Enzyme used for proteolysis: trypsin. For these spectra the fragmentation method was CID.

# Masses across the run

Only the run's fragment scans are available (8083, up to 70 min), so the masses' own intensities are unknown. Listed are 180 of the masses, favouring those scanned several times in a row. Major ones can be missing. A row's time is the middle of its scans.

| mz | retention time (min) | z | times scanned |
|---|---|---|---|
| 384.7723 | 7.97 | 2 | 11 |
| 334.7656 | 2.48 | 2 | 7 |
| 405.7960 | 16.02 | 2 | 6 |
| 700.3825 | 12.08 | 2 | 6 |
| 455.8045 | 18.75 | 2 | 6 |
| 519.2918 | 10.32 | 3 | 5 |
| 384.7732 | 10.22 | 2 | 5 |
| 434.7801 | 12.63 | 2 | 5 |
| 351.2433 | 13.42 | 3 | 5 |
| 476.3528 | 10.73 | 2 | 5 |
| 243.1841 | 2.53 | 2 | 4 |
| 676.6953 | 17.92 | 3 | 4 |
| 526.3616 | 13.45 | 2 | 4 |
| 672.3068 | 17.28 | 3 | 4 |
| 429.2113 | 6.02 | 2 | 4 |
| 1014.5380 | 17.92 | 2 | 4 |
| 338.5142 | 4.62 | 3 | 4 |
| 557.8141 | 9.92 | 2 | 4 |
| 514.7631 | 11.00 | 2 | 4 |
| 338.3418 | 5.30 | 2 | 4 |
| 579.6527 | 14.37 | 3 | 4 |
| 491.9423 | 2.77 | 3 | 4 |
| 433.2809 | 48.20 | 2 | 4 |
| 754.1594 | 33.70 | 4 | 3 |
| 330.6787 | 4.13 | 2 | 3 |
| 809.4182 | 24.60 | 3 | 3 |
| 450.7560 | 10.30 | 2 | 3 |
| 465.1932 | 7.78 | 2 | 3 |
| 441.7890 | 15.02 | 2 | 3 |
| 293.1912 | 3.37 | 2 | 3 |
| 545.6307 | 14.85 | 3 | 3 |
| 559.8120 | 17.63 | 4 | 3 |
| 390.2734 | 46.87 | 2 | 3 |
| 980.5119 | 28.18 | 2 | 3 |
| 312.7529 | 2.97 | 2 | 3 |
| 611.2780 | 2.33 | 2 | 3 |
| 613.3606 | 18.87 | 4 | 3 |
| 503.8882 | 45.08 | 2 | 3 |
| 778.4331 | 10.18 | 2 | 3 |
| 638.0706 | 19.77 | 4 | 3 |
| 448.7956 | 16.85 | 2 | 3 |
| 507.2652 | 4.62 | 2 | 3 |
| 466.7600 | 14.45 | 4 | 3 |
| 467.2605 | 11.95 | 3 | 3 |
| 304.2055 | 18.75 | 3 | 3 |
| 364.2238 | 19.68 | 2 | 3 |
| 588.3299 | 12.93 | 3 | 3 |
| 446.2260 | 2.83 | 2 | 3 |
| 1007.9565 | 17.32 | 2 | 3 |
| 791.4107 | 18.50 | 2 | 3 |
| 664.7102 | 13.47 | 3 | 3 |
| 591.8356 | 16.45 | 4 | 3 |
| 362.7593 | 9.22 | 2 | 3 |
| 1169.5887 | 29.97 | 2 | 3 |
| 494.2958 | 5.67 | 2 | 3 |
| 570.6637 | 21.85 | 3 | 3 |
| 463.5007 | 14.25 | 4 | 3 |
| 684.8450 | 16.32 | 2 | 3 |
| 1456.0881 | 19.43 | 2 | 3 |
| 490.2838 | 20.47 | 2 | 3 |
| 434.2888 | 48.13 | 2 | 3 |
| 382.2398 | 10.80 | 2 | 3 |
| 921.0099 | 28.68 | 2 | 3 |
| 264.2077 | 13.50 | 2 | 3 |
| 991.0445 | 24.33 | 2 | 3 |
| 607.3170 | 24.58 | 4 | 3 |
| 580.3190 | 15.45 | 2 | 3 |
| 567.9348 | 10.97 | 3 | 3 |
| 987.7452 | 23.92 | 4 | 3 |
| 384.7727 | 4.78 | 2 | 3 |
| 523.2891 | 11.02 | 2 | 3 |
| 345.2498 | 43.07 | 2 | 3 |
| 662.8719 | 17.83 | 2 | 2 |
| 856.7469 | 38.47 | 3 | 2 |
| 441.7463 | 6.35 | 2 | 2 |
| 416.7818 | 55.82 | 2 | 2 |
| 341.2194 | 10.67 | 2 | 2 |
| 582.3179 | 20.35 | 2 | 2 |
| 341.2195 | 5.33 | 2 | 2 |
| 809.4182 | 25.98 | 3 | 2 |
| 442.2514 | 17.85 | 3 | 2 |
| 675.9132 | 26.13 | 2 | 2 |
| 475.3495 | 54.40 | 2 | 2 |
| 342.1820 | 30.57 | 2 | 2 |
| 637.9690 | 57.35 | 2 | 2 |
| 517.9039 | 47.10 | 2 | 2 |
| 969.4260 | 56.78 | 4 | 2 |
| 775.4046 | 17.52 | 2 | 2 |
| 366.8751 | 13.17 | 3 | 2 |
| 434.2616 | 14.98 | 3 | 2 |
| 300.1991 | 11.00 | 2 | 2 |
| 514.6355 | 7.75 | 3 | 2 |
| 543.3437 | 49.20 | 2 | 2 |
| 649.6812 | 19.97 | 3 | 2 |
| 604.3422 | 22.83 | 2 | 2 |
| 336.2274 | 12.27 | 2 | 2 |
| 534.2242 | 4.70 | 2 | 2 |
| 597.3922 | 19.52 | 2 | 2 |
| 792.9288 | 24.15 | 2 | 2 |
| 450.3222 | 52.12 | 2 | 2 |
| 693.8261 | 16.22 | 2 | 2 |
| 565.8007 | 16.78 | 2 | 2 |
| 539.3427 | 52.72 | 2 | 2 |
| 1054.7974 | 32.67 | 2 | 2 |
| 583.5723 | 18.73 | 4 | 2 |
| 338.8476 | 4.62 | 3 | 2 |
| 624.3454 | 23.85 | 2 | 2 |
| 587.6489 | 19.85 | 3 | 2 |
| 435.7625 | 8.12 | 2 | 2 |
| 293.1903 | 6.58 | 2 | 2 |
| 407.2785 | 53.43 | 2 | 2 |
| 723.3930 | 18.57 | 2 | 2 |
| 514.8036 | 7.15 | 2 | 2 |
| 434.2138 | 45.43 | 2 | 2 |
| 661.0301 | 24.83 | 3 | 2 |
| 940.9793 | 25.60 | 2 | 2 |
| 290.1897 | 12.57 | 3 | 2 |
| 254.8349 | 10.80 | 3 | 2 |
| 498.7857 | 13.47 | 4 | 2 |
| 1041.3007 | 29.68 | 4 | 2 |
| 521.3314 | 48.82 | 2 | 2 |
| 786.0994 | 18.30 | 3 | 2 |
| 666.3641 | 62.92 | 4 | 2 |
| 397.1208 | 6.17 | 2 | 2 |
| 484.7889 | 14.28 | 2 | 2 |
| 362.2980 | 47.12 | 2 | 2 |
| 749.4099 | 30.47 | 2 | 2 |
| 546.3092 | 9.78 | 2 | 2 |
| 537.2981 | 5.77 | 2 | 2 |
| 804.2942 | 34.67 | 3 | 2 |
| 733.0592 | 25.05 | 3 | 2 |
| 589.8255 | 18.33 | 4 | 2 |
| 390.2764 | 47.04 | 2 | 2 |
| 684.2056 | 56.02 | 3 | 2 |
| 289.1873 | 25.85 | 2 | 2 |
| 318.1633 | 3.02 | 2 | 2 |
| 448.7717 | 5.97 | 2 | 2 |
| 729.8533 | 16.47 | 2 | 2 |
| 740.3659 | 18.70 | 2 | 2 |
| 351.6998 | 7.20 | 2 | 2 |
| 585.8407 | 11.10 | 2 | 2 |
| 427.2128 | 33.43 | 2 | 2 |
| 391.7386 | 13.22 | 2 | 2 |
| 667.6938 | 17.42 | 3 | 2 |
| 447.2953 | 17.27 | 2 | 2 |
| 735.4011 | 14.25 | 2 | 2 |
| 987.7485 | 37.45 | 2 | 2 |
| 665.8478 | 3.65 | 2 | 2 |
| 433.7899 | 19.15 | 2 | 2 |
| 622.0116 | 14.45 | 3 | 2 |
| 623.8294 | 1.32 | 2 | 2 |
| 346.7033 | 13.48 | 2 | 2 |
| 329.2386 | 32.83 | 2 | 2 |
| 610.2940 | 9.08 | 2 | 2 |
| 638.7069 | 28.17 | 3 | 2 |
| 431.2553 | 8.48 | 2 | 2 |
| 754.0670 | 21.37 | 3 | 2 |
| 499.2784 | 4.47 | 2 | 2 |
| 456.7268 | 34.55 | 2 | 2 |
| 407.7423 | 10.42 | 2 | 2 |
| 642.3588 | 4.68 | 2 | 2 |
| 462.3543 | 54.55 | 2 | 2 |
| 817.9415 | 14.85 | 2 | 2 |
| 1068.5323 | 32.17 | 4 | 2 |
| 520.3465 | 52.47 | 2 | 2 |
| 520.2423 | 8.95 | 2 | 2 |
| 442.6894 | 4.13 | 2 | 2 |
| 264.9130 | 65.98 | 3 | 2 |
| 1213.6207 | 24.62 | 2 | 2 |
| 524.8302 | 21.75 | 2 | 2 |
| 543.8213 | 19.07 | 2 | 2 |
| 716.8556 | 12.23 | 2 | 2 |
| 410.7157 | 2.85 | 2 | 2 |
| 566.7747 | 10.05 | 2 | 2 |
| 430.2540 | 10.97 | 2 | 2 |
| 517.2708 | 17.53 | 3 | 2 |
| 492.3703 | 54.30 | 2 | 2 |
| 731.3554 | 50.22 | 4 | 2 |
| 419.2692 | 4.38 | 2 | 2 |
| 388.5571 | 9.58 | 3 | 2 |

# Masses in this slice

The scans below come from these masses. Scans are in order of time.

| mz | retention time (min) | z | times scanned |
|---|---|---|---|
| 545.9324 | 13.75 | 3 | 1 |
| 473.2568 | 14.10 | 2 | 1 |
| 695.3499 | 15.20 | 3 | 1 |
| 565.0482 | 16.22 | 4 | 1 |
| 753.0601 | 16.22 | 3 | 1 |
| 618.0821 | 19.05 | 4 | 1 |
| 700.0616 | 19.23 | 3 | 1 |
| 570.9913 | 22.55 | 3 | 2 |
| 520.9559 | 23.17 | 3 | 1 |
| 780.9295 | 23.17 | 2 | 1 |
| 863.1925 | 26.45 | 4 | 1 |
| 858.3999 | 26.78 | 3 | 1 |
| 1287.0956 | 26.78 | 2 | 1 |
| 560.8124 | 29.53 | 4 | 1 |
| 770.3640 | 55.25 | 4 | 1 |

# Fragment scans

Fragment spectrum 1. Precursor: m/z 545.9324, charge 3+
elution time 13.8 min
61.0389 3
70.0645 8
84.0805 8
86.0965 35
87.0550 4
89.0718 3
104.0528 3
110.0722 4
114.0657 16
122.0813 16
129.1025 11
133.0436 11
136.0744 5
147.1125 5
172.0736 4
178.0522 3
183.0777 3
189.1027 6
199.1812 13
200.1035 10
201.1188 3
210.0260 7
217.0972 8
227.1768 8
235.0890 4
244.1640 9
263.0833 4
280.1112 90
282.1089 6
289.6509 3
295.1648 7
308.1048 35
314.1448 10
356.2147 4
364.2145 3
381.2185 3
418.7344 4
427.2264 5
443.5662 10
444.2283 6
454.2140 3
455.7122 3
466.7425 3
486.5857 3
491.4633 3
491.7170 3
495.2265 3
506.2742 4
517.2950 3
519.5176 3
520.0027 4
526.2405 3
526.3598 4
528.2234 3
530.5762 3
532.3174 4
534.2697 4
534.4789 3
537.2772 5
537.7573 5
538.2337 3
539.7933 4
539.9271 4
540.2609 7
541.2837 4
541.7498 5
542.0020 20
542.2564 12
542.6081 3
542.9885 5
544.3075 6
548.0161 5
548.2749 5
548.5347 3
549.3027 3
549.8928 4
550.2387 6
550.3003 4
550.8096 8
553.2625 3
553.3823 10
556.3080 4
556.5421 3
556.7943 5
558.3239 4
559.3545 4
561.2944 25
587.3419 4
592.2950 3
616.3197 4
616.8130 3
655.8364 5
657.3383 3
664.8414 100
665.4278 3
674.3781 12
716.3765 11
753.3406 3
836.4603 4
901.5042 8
ID: C(+57.02)FPGYGMNSLKHPK
ID confidence: 90%
Assigned peaks:
y1	147.1125
y2	244.1640
y3	381.2185
y9^2+	506.2742
y11^2+	616.3197
y12^2+	664.8414
y12^3+	443.5662
b2	308.1048
y1-18	129.1025
y12-18^2+	655.8364
a1	133.0436
a2	280.1112
precursor-18^3+	539.9271
precursor-17^3+	540.2609
immonium P	70.0645
immonium K-17	84.0805
immonium L/I	86.0965
immonium N	87.0550
immonium M	104.0528
immonium H	110.0722
immonium Y	136.0744

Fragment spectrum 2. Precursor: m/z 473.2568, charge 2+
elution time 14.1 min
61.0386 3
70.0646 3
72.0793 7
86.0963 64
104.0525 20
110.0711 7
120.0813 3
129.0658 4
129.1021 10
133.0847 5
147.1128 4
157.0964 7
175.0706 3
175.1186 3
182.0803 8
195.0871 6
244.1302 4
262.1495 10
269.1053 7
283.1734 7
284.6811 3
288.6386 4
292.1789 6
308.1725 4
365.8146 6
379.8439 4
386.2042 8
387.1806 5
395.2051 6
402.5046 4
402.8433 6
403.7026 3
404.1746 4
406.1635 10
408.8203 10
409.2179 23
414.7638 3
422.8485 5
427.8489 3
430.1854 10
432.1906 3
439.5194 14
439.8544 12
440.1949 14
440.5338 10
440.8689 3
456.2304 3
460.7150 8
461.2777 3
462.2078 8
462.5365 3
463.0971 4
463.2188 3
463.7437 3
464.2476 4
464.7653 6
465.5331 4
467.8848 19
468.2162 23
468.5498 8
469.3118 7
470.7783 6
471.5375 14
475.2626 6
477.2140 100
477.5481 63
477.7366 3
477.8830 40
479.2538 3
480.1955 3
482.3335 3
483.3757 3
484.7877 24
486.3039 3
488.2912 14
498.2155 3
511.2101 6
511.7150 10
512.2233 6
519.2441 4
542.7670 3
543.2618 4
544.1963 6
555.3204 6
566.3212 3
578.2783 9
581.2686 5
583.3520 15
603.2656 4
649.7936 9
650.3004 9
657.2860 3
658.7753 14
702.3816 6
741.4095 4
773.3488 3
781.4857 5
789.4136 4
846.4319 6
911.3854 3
ID: VGSPDFPVK
ID confidence: 45%
Other candidates: another sequence or form 55%
Assigned peaks:
y1	147.1128
y6	702.3816
y7	789.4136
y7^2+	395.2051
y8	846.4319
b2	157.0964
b3	244.1302
y7-18^2+	386.2042
a2	129.1021
precursor-18^2+	464.2476
immonium P	70.0646
immonium V	72.0793
immonium F	120.0813

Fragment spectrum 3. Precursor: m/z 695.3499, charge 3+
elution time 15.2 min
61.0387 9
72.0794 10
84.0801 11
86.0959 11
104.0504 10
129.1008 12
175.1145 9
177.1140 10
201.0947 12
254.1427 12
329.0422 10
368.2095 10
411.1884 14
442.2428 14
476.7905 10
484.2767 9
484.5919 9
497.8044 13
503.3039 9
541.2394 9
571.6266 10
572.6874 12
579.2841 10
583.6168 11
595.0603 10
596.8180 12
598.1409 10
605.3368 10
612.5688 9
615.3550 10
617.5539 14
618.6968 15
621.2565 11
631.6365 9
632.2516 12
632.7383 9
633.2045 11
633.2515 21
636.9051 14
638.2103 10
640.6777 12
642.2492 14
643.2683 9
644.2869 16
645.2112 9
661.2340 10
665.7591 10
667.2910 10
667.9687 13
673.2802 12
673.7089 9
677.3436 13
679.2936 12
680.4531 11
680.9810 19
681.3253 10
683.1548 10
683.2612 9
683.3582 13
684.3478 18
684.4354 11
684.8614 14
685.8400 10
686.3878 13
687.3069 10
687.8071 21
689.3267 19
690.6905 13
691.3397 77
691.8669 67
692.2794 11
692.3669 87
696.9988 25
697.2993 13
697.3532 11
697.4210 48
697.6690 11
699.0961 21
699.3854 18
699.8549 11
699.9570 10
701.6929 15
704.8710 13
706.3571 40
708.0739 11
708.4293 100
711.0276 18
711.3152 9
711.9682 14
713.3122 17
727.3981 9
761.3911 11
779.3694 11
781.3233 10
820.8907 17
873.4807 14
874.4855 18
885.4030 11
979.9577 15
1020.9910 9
ID: unassigned

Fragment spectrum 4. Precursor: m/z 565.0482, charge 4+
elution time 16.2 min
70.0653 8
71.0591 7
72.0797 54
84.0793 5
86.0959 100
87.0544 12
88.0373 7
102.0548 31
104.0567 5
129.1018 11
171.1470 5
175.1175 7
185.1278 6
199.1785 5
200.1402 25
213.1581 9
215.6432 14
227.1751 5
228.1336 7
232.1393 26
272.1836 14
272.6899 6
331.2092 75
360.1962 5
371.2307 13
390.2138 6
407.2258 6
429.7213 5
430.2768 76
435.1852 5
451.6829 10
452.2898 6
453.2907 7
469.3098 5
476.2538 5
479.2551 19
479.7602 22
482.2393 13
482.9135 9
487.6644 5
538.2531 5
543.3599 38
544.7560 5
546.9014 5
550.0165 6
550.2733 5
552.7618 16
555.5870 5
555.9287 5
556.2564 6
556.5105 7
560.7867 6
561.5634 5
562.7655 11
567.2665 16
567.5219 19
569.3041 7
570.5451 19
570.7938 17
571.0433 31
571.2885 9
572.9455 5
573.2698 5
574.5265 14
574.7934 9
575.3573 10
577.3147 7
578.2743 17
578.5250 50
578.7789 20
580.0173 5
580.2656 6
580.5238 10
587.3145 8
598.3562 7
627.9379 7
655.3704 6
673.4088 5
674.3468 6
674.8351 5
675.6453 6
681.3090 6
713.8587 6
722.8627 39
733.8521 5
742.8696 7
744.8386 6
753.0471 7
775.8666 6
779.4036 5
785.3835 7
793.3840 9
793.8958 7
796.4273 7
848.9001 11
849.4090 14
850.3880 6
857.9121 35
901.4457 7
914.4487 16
ID: NLKIETNPC(+57.02)REETEIVVGR
ID confidence: 99%
Assigned peaks:
y1	175.1175
y2	232.1393
y3	331.2092
y4	430.2768
y4^2+	215.6432
y5	543.3599
y5^2+	272.1836
y11^2+	674.3468
y12^2+	722.8627
y12^3+	482.2393
b2	228.1336
b4	469.3098
b5	598.3562
b7^2+	407.2258
b12^2+	742.8696
b13^2+	793.3840
b14^2+	857.9121
b15^2+	914.4487
y6-17	655.3704
y12-18^2+	713.8587
b4-17	452.2898
b7-17	796.4273
b12-18^2+	733.8521
b14-18^2+	848.9001
a1	87.0544
a2	200.1402
precursor-17^4+	560.7867
internal IV	213.1581
internal KIE	371.2307
immonium P	70.0653
immonium V	72.0797
immonium K-17	84.0793
immonium L/I	86.0959
immonium E	102.0548
b14-18^2+ M+1	849.4090

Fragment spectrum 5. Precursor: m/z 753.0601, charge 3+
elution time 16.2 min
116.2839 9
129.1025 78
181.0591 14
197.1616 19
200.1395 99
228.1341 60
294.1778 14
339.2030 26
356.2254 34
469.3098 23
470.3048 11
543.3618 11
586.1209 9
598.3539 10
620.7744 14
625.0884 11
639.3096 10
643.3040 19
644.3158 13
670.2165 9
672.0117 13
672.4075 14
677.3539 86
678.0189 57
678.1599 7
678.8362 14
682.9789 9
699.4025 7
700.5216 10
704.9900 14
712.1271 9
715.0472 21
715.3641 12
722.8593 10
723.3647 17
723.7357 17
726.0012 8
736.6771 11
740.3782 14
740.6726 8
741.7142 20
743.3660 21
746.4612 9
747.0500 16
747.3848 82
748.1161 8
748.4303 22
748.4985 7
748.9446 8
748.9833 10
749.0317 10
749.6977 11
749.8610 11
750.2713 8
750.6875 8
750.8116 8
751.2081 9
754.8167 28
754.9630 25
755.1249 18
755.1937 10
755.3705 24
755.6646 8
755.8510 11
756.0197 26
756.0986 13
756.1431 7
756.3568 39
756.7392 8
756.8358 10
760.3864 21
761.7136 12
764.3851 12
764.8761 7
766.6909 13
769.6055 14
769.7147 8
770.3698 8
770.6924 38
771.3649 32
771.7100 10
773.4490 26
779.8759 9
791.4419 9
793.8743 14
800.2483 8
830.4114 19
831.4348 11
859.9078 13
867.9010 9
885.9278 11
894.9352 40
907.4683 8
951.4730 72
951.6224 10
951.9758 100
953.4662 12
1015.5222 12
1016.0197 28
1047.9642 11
Same neutral mass as scan 4, in a different charge state and at about the same time. Shared peaks include scan 4's b2, b4, b5, y5 and y12^2+.
ID: NLKIETNPC(+57.02)REETEIVVGR
ID confidence: 99%
Assigned peaks:
y5	543.3618
y6	672.4075
y7	773.4490
y12^2+	722.8593
y13^2+	779.8759
y14^2+	830.4114
y15^2+	894.9352
y16^2+	951.4730
y17^2+	1015.5222
y18^3+	715.0472
b2	228.1341
b3	356.2254
b4	469.3098
b5	598.3539
b6	699.4025
y13-17^2+	771.3649
y15-18^2+	885.9278
b3-17	339.2030
a2	200.1395
precursor-18^3+	747.0500
precursor-17^3+	747.3848
y12^2+ M+1	723.3647
y16^2+ M+1	951.9758
y17^2+ M+1	1016.0197

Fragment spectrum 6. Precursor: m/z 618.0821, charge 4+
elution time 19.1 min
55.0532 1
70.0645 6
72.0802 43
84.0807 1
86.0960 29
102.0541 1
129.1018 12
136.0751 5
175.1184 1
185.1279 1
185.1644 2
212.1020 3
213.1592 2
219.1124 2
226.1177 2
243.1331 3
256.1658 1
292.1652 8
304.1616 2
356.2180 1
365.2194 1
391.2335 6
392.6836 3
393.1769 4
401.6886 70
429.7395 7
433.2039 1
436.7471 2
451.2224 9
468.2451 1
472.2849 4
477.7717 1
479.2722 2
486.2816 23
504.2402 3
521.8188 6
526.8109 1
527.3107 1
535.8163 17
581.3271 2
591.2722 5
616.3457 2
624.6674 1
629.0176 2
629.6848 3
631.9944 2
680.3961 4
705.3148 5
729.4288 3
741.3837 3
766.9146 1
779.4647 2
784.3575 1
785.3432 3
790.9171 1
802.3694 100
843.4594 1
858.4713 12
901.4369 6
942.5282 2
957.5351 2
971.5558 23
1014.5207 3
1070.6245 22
ID: YKVPQLEIVPNSAEERLHSMK via the M+1 peak
ID confidence: 80%
Other candidates: another sequence or form 20%
Assigned peaks:
b2	292.1652
b3	391.2335
b5	616.3457
b6	729.4288
b6^2+	365.2194
b7	858.4713
b7^2+	429.7395
b8	971.5558
b8^2+	486.2816
b9	1070.6245
b9^2+	535.8163
y1-18	129.1018
b8-17^2+	477.7717
b9-18^2+	526.8109
internal IV-28	185.1644
internal PN	212.1020
internal IV	213.1592
internal PQ	226.1177
internal LE	243.1331
internal LEI	356.2180
internal PQLE	468.2451
internal PQLEI	581.3271
internal PQLEIV	680.3961
immonium P	70.0645
immonium V	72.0802
immonium K-17	84.0807
immonium L/I	86.0960
immonium E	102.0541
immonium Y	136.0751
b9-18^2+ M+1	527.3107

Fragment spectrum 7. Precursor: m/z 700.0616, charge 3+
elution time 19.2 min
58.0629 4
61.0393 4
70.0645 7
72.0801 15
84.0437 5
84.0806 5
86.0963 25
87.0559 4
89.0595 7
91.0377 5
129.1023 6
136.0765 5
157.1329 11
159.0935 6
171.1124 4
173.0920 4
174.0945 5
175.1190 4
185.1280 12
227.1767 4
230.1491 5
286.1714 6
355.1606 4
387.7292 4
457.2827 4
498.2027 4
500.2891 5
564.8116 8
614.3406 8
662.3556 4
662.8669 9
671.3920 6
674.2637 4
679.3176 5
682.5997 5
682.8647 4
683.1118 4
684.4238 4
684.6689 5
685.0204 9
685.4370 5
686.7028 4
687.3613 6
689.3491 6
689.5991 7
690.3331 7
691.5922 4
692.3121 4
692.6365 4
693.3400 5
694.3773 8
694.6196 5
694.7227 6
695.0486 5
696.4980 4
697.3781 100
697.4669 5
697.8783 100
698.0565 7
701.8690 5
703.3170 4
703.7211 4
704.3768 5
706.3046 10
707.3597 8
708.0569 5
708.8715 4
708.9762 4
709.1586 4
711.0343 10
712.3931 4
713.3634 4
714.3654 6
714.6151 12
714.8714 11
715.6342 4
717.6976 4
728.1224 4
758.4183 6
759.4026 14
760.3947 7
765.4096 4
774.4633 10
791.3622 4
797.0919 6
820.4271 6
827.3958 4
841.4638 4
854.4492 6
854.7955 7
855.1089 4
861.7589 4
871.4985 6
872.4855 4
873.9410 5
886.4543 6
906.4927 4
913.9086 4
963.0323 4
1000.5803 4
ID: PIKHQGLPQEVLNENLLR
ID confidence: 50%
Other candidates: another sequence or form 50%
Assigned peaks:
y1	175.1190
y6	758.4183
y11^2+	662.8669
b7	774.4633
b7^2+	387.7292
b8	871.4985
b9^2+	500.2891
b10^2+	564.8116
b11^2+	614.3406
precursor-17^3+	694.3773
immonium P	70.0645
immonium V	72.0801
immonium E-18	84.0437
immonium K-17	84.0806
immonium L/I	86.0963
immonium N	87.0559

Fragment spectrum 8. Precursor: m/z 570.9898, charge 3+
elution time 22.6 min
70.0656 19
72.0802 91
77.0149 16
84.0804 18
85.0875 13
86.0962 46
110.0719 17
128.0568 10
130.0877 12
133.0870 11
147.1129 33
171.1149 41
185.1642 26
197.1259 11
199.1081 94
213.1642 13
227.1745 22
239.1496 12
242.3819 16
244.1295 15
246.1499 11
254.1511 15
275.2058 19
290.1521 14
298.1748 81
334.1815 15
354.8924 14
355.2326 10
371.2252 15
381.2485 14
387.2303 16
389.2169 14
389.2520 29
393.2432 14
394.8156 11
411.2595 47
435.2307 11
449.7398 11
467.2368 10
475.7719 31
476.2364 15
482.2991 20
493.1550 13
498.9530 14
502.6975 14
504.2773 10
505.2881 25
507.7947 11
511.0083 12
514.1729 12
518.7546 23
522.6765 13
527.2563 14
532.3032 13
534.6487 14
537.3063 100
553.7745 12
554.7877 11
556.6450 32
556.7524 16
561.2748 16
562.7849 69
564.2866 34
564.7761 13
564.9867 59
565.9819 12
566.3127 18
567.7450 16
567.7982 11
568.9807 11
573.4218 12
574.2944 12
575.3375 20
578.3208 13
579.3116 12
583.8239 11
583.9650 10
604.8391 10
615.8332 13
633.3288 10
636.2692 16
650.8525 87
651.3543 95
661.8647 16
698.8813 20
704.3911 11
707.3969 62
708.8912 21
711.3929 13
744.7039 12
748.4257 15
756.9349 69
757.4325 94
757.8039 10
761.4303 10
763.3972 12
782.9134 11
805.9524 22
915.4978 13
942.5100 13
ID: TPVLAAFLHGISN(+0.98)NKK
ID confidence: 90%
Other candidates: TPVLAAFLHGISNN(+0.98)KK 10%
Too few site-determining ions to place the modification firmly.
Assigned peaks under the best match:
y1	147.1129
y2	275.2058
y3	389.2520
y4	504.2773
y6	704.3911
y7	761.4303
y8^2+	449.7398
y12^2+	650.8525
y13^2+	707.3969
y14^2+	756.9349
y15^3+	537.3063
b2	199.1081
b3	298.1748
b4	411.2595
b5	482.2991
b9^2+	475.7719
b13^2+	661.8647
b15^2+	782.9134
y1-17	130.0877
y4-17^2+	244.1295
y5-17	574.2944
y13-17^2+	698.8813
y14-17^2+	748.4257
b4-18	393.2432
a2	171.1149
precursor-18^3+	564.9867
internal AAF	290.1521
internal VLAA	355.2326
internal PVLA	381.2485
immonium P	70.0656
immonium V	72.0802
immonium K-17	84.0804
immonium L/I	86.0962
immonium H	110.0719
y12^2+ M+1	651.3543
y14^2+ M+1	757.4325

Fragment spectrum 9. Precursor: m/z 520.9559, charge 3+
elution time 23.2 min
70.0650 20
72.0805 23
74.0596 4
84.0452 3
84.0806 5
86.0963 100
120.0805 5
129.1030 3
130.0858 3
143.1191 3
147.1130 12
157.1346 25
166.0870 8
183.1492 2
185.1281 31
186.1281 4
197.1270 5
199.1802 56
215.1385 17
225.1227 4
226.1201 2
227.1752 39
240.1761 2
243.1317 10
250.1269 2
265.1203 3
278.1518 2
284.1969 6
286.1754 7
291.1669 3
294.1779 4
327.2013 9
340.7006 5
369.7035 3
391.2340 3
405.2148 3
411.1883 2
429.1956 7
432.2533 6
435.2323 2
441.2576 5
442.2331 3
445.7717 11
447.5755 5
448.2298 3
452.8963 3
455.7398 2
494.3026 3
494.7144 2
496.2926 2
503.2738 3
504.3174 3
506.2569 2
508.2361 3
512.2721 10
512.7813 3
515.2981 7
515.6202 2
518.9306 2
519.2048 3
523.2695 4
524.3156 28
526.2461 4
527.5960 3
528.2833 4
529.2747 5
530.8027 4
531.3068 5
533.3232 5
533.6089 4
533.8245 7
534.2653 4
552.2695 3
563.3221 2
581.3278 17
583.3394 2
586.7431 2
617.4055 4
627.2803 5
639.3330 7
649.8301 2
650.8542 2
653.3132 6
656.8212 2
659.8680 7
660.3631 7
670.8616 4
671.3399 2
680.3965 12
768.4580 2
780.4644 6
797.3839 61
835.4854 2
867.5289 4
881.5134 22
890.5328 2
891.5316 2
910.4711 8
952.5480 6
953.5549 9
ID: ELPTETPLVSAYLK
ID confidence: 99%
Assigned peaks:
y1	147.1130
y1^2+	74.0596
y4	494.3026
y5	581.3278
y5^2+	291.1669
y6	680.3965
y6^2+	340.7006
y8	890.5328
y8^2+	445.7717
y9^2+	496.2926
y12^2+	659.8680
b2	243.1317
y1-18	129.1030
y1-17	130.0858
y5-18	563.3221
y12-18^2+	650.8542
b2-18	225.1227
b5-18	552.2695
b6-18	653.3132
a2	215.1385
internal PTET	429.1956
internal PTETP	526.2461
internal PTETPL	639.3330
immonium P	70.0650
immonium V	72.0805
immonium E-18	84.0452
immonium K-17	84.0806
immonium L/I	86.0963

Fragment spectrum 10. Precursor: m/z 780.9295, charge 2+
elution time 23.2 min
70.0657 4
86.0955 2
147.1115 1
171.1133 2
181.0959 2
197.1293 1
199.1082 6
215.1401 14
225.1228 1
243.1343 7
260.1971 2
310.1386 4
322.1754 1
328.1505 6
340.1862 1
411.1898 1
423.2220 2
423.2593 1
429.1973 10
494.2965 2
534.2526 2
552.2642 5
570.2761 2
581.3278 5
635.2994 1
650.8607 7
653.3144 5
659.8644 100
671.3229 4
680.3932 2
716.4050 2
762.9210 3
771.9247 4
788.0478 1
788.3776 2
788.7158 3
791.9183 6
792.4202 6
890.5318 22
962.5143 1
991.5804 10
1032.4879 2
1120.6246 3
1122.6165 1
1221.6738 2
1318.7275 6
The same neutral mass as scan 9, in a different charge state and at about the same time. The peaks in common include that scan's b2, y1, y4, y5, y6, y8 and y12^2+.
ID: ELPTETPLVSAYLK
ID confidence: 99%
Assigned peaks:
y1	147.1115
y2	260.1971
y3	423.2593
y4	494.2965
y5	581.3278
y6	680.3932
y8	890.5318
y9	991.5804
y10	1120.6246
y11	1221.6738
y12	1318.7275
y12^2+	659.8644
y13^2+	716.4050
b2	243.1343
b3	340.1862
b5	570.2761
b6	671.3229
y12-18^2+	650.8607
b2-18	225.1228
b3-18	322.1754
b4-18	423.2220
b5-18	552.2642
b6-18	653.3144
b9-18	962.5143
a2	215.1401
precursor-18^2+	771.9247
internal PT-28	171.1133
internal PT-18	181.0959
internal PT	199.1082
internal PTE-18	310.1386
internal PTE	328.1505
internal PTET	429.1973
immonium P	70.0657
immonium L/I	86.0955

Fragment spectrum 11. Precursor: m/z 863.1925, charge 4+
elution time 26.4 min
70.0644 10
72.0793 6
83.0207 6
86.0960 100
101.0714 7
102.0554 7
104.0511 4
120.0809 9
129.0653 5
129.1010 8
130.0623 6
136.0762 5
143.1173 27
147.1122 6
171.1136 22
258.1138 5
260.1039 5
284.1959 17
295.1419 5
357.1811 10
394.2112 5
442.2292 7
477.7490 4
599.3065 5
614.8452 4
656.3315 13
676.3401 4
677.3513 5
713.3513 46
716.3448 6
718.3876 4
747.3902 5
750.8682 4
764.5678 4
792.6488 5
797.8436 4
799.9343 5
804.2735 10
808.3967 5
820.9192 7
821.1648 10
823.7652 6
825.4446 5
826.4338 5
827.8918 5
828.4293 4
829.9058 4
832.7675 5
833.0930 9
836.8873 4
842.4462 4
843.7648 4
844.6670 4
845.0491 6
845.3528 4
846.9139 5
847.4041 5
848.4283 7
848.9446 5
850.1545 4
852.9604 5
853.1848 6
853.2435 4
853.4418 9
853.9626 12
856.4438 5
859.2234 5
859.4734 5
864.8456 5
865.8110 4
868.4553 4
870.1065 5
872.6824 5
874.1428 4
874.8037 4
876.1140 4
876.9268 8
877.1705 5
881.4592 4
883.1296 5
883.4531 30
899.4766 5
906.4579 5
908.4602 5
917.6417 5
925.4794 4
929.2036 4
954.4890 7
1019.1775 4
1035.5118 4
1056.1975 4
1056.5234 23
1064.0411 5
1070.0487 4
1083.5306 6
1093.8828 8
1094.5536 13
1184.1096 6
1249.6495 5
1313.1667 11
ID: GILNMFQMTIKKSQNVYELQEAGIGGICHAR
ID confidence: 90%
Assigned peaks:
y5	599.3065
y6	656.3315
y7	713.3513
y7^2+	357.1811
y8	826.4338
y9	883.4531
y9^2+	442.2292
y10	954.4890
y10^2+	477.7490
y11	1083.5306
y25^3+	925.4794
y28^3+	1056.1975
y29^3+	1093.8828
b2	171.1136
b3	284.1959
b6	676.3401
b20^2+	1184.1096
b21^3+	832.7675
b22^3+	856.4438
y17-18^2+	906.4579
y23-17^2+	1249.6495
a2	143.1173
internal AG	129.0653
internal QM	260.1039
immonium V	72.0793
immonium L/I	86.0960
immonium Q	101.0714
immonium E	102.0554
immonium M	104.0511
immonium F	120.0809
immonium Y	136.0762

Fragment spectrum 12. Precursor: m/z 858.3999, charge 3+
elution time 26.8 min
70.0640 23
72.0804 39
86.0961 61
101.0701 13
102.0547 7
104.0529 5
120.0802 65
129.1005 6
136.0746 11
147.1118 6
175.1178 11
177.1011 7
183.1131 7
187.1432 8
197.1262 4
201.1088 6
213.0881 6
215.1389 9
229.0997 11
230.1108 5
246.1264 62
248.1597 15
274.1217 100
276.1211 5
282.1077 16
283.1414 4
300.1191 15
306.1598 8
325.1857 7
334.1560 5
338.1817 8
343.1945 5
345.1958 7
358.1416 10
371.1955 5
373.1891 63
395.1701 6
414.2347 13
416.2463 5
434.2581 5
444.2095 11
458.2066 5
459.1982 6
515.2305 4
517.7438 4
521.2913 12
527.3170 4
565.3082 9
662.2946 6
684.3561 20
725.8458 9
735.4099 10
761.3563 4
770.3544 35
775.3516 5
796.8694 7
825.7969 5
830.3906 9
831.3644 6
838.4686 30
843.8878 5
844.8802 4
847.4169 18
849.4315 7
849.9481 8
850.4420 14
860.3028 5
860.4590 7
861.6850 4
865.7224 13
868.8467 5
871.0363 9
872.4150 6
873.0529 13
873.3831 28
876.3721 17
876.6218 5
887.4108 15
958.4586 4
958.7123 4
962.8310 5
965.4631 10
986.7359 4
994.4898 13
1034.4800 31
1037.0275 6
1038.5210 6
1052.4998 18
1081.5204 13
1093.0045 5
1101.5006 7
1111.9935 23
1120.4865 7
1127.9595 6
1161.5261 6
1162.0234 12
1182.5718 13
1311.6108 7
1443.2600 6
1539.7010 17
ID: C(+57.02)IVPTC(+57.02)VGFPMETSFYYSSVTK
ID confidence: 99%
Assigned peaks:
y1	147.1118
y2	248.1597
y4	434.2581
y5	521.2913
y6	684.3561
y7	847.4169
y8	994.4898
y9	1081.5204
y10	1182.5718
y11	1311.6108
y13	1539.7010
y13^2+	770.3544
y14^2+	843.8878
b2	274.1217
b3	373.1891
b7	830.3906
b8	887.4108
b9	1034.4800
y1-18	129.1005
y4-18	416.2463
y13-18^2+	761.3563
a2	246.1264
a3	345.1958
internal VP	197.1262
internal PM	229.0997
internal PME	358.1416
internal VPTC(+57.02)	458.2066
internal PTC(+57.02)VG	515.2305
internal PTC(+57.02)VGF	662.2946
immonium P	70.0640
immonium V	72.0804
immonium L/I	86.0961
immonium E	102.0547
immonium M	104.0529
immonium F	120.0802
immonium Y	136.0746

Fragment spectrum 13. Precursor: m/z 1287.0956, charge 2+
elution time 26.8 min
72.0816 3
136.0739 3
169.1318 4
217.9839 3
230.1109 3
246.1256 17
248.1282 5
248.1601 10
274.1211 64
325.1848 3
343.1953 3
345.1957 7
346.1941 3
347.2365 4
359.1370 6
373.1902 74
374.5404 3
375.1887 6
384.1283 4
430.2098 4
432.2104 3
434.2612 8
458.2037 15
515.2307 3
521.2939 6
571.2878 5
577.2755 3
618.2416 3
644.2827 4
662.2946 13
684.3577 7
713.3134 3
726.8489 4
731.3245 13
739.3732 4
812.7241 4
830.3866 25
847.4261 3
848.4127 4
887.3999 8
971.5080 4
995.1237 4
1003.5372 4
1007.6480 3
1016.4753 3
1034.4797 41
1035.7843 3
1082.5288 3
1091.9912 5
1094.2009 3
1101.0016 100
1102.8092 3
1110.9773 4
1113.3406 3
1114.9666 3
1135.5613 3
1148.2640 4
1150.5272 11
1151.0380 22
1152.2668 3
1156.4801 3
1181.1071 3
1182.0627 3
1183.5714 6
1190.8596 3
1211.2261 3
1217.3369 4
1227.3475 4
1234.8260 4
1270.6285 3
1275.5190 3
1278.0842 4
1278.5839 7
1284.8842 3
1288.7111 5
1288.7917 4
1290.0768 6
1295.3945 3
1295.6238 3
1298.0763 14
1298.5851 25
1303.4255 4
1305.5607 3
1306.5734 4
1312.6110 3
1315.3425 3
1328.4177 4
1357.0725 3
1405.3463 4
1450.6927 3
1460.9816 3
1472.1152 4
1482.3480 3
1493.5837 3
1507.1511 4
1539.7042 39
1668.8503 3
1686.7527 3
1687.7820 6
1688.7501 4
The same neutral mass as scan 12, in a different charge state and at about the same time. The peaks in common include that scan's b8, b9, y2, y4, y5, y6, y7 and y13.
ID: C(+57.02)IVPTC(+57.02)VGFPMETSFYYSSVTK
ID confidence: 99%
Assigned peaks:
y2	248.1601
y4	434.2612
y5	521.2939
y6	684.3577
y7	847.4261
y13	1539.7042
y14	1686.7527
y19^2+	1101.0016
y20^2+	1150.5272
b2	274.1211
b3	373.1902
b5	571.2878
b6	731.3245
b7	830.3866
b8	887.3999
b9	1034.4797
y19-18^2+	1091.9912
b6-18	713.3134
b9-18	1016.4753
a2	246.1256
a3	345.1957
precursor-18^2+	1278.0842
precursor-17^2+	1278.5839
internal PTC(+57.02)	359.1370
internal SSVT	375.1887
internal VPTC(+57.02)	458.2037
internal PTC(+57.02)VG	515.2307
internal PTC(+57.02)VGF	662.2946
immonium V	72.0816
immonium Y	136.0739
y20^2+ M+1	1151.0380

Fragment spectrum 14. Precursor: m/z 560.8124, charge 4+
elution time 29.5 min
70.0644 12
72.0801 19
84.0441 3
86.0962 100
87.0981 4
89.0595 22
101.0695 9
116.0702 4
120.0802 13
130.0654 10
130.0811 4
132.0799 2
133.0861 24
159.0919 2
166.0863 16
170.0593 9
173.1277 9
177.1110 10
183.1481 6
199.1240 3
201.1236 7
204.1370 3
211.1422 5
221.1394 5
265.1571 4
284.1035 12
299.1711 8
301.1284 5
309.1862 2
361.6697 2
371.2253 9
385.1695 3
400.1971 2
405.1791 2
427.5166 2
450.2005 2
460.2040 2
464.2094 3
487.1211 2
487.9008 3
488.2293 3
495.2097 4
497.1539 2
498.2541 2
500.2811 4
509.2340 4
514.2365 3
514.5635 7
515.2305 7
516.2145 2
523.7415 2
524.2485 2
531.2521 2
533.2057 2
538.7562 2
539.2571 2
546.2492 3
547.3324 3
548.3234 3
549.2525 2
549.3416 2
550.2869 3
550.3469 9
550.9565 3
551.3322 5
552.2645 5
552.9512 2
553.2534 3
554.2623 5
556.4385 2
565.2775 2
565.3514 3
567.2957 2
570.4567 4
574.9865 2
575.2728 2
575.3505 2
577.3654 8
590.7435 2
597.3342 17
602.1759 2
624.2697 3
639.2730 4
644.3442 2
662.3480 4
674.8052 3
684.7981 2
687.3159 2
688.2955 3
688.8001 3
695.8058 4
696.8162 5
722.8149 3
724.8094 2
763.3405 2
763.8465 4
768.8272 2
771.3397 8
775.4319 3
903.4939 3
ID: TVQGYLIQILADQSLPPEVR
ID confidence: 90%
Assigned peaks:
y4	500.2811
y5	597.3342
y5^2+	299.1711
b2	201.1236
b6	662.3480
b7	775.4319
b8	903.4939
b5-18	531.2521
b6-18	644.3442
a2	173.1277
immonium P	70.0644
immonium V	72.0801
immonium E-18	84.0441
immonium L/I	86.0962
immonium Q	101.0695
immonium L/I M+1	87.0981

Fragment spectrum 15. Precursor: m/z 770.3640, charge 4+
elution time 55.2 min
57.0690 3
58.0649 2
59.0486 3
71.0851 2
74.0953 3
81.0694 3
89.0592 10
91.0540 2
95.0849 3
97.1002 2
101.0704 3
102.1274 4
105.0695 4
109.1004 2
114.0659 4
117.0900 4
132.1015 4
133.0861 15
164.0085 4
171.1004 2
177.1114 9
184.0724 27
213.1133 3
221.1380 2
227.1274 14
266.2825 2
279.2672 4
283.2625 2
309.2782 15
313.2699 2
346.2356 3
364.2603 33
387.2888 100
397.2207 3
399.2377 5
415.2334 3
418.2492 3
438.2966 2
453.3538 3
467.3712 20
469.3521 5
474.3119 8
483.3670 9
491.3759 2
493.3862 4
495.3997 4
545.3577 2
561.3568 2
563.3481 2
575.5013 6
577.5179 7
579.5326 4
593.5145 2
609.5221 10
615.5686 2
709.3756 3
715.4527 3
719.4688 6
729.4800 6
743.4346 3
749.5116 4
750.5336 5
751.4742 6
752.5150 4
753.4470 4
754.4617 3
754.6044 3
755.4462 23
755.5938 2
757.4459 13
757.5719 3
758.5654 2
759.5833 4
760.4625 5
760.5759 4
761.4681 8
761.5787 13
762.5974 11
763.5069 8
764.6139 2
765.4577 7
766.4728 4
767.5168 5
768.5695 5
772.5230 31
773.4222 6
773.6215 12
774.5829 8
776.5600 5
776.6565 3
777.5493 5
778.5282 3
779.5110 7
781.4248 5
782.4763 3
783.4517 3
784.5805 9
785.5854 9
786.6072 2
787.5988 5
ID: none found

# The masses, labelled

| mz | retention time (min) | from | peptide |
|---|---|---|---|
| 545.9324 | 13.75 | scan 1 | C(+57.02)FPGYGMNSLKHPK |
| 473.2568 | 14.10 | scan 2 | VGSPDFPVK (only a guess) |
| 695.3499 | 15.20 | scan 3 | unassigned |
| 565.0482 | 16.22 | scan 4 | NLKIETNPC(+57.02)REETEIVVGR |
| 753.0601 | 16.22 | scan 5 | NLKIETNPC(+57.02)REETEIVVGR |
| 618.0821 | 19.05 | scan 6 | YKVPQLEIVPNSAEERLHSMK via the M+1 peak (uncertain) |
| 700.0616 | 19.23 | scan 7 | PIKHQGLPQEVLNENLLR (uncertain) |
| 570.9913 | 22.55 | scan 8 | TPVLAAFLHGISN(+0.98)NKK (site uncertain) |
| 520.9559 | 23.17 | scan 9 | ELPTETPLVSAYLK |
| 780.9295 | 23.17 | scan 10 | ELPTETPLVSAYLK |
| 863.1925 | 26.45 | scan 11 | GILNMFQMTIKKSQNVYELQEAGIGGICHAR |
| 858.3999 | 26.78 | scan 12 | C(+57.02)IVPTC(+57.02)VGFPMETSFYYSSVTK |
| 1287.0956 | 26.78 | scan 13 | C(+57.02)IVPTC(+57.02)VGFPMETSFYYSSVTK |
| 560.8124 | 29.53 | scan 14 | TVQGYLIQILADQSLPPEVR |
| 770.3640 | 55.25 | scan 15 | unassigned |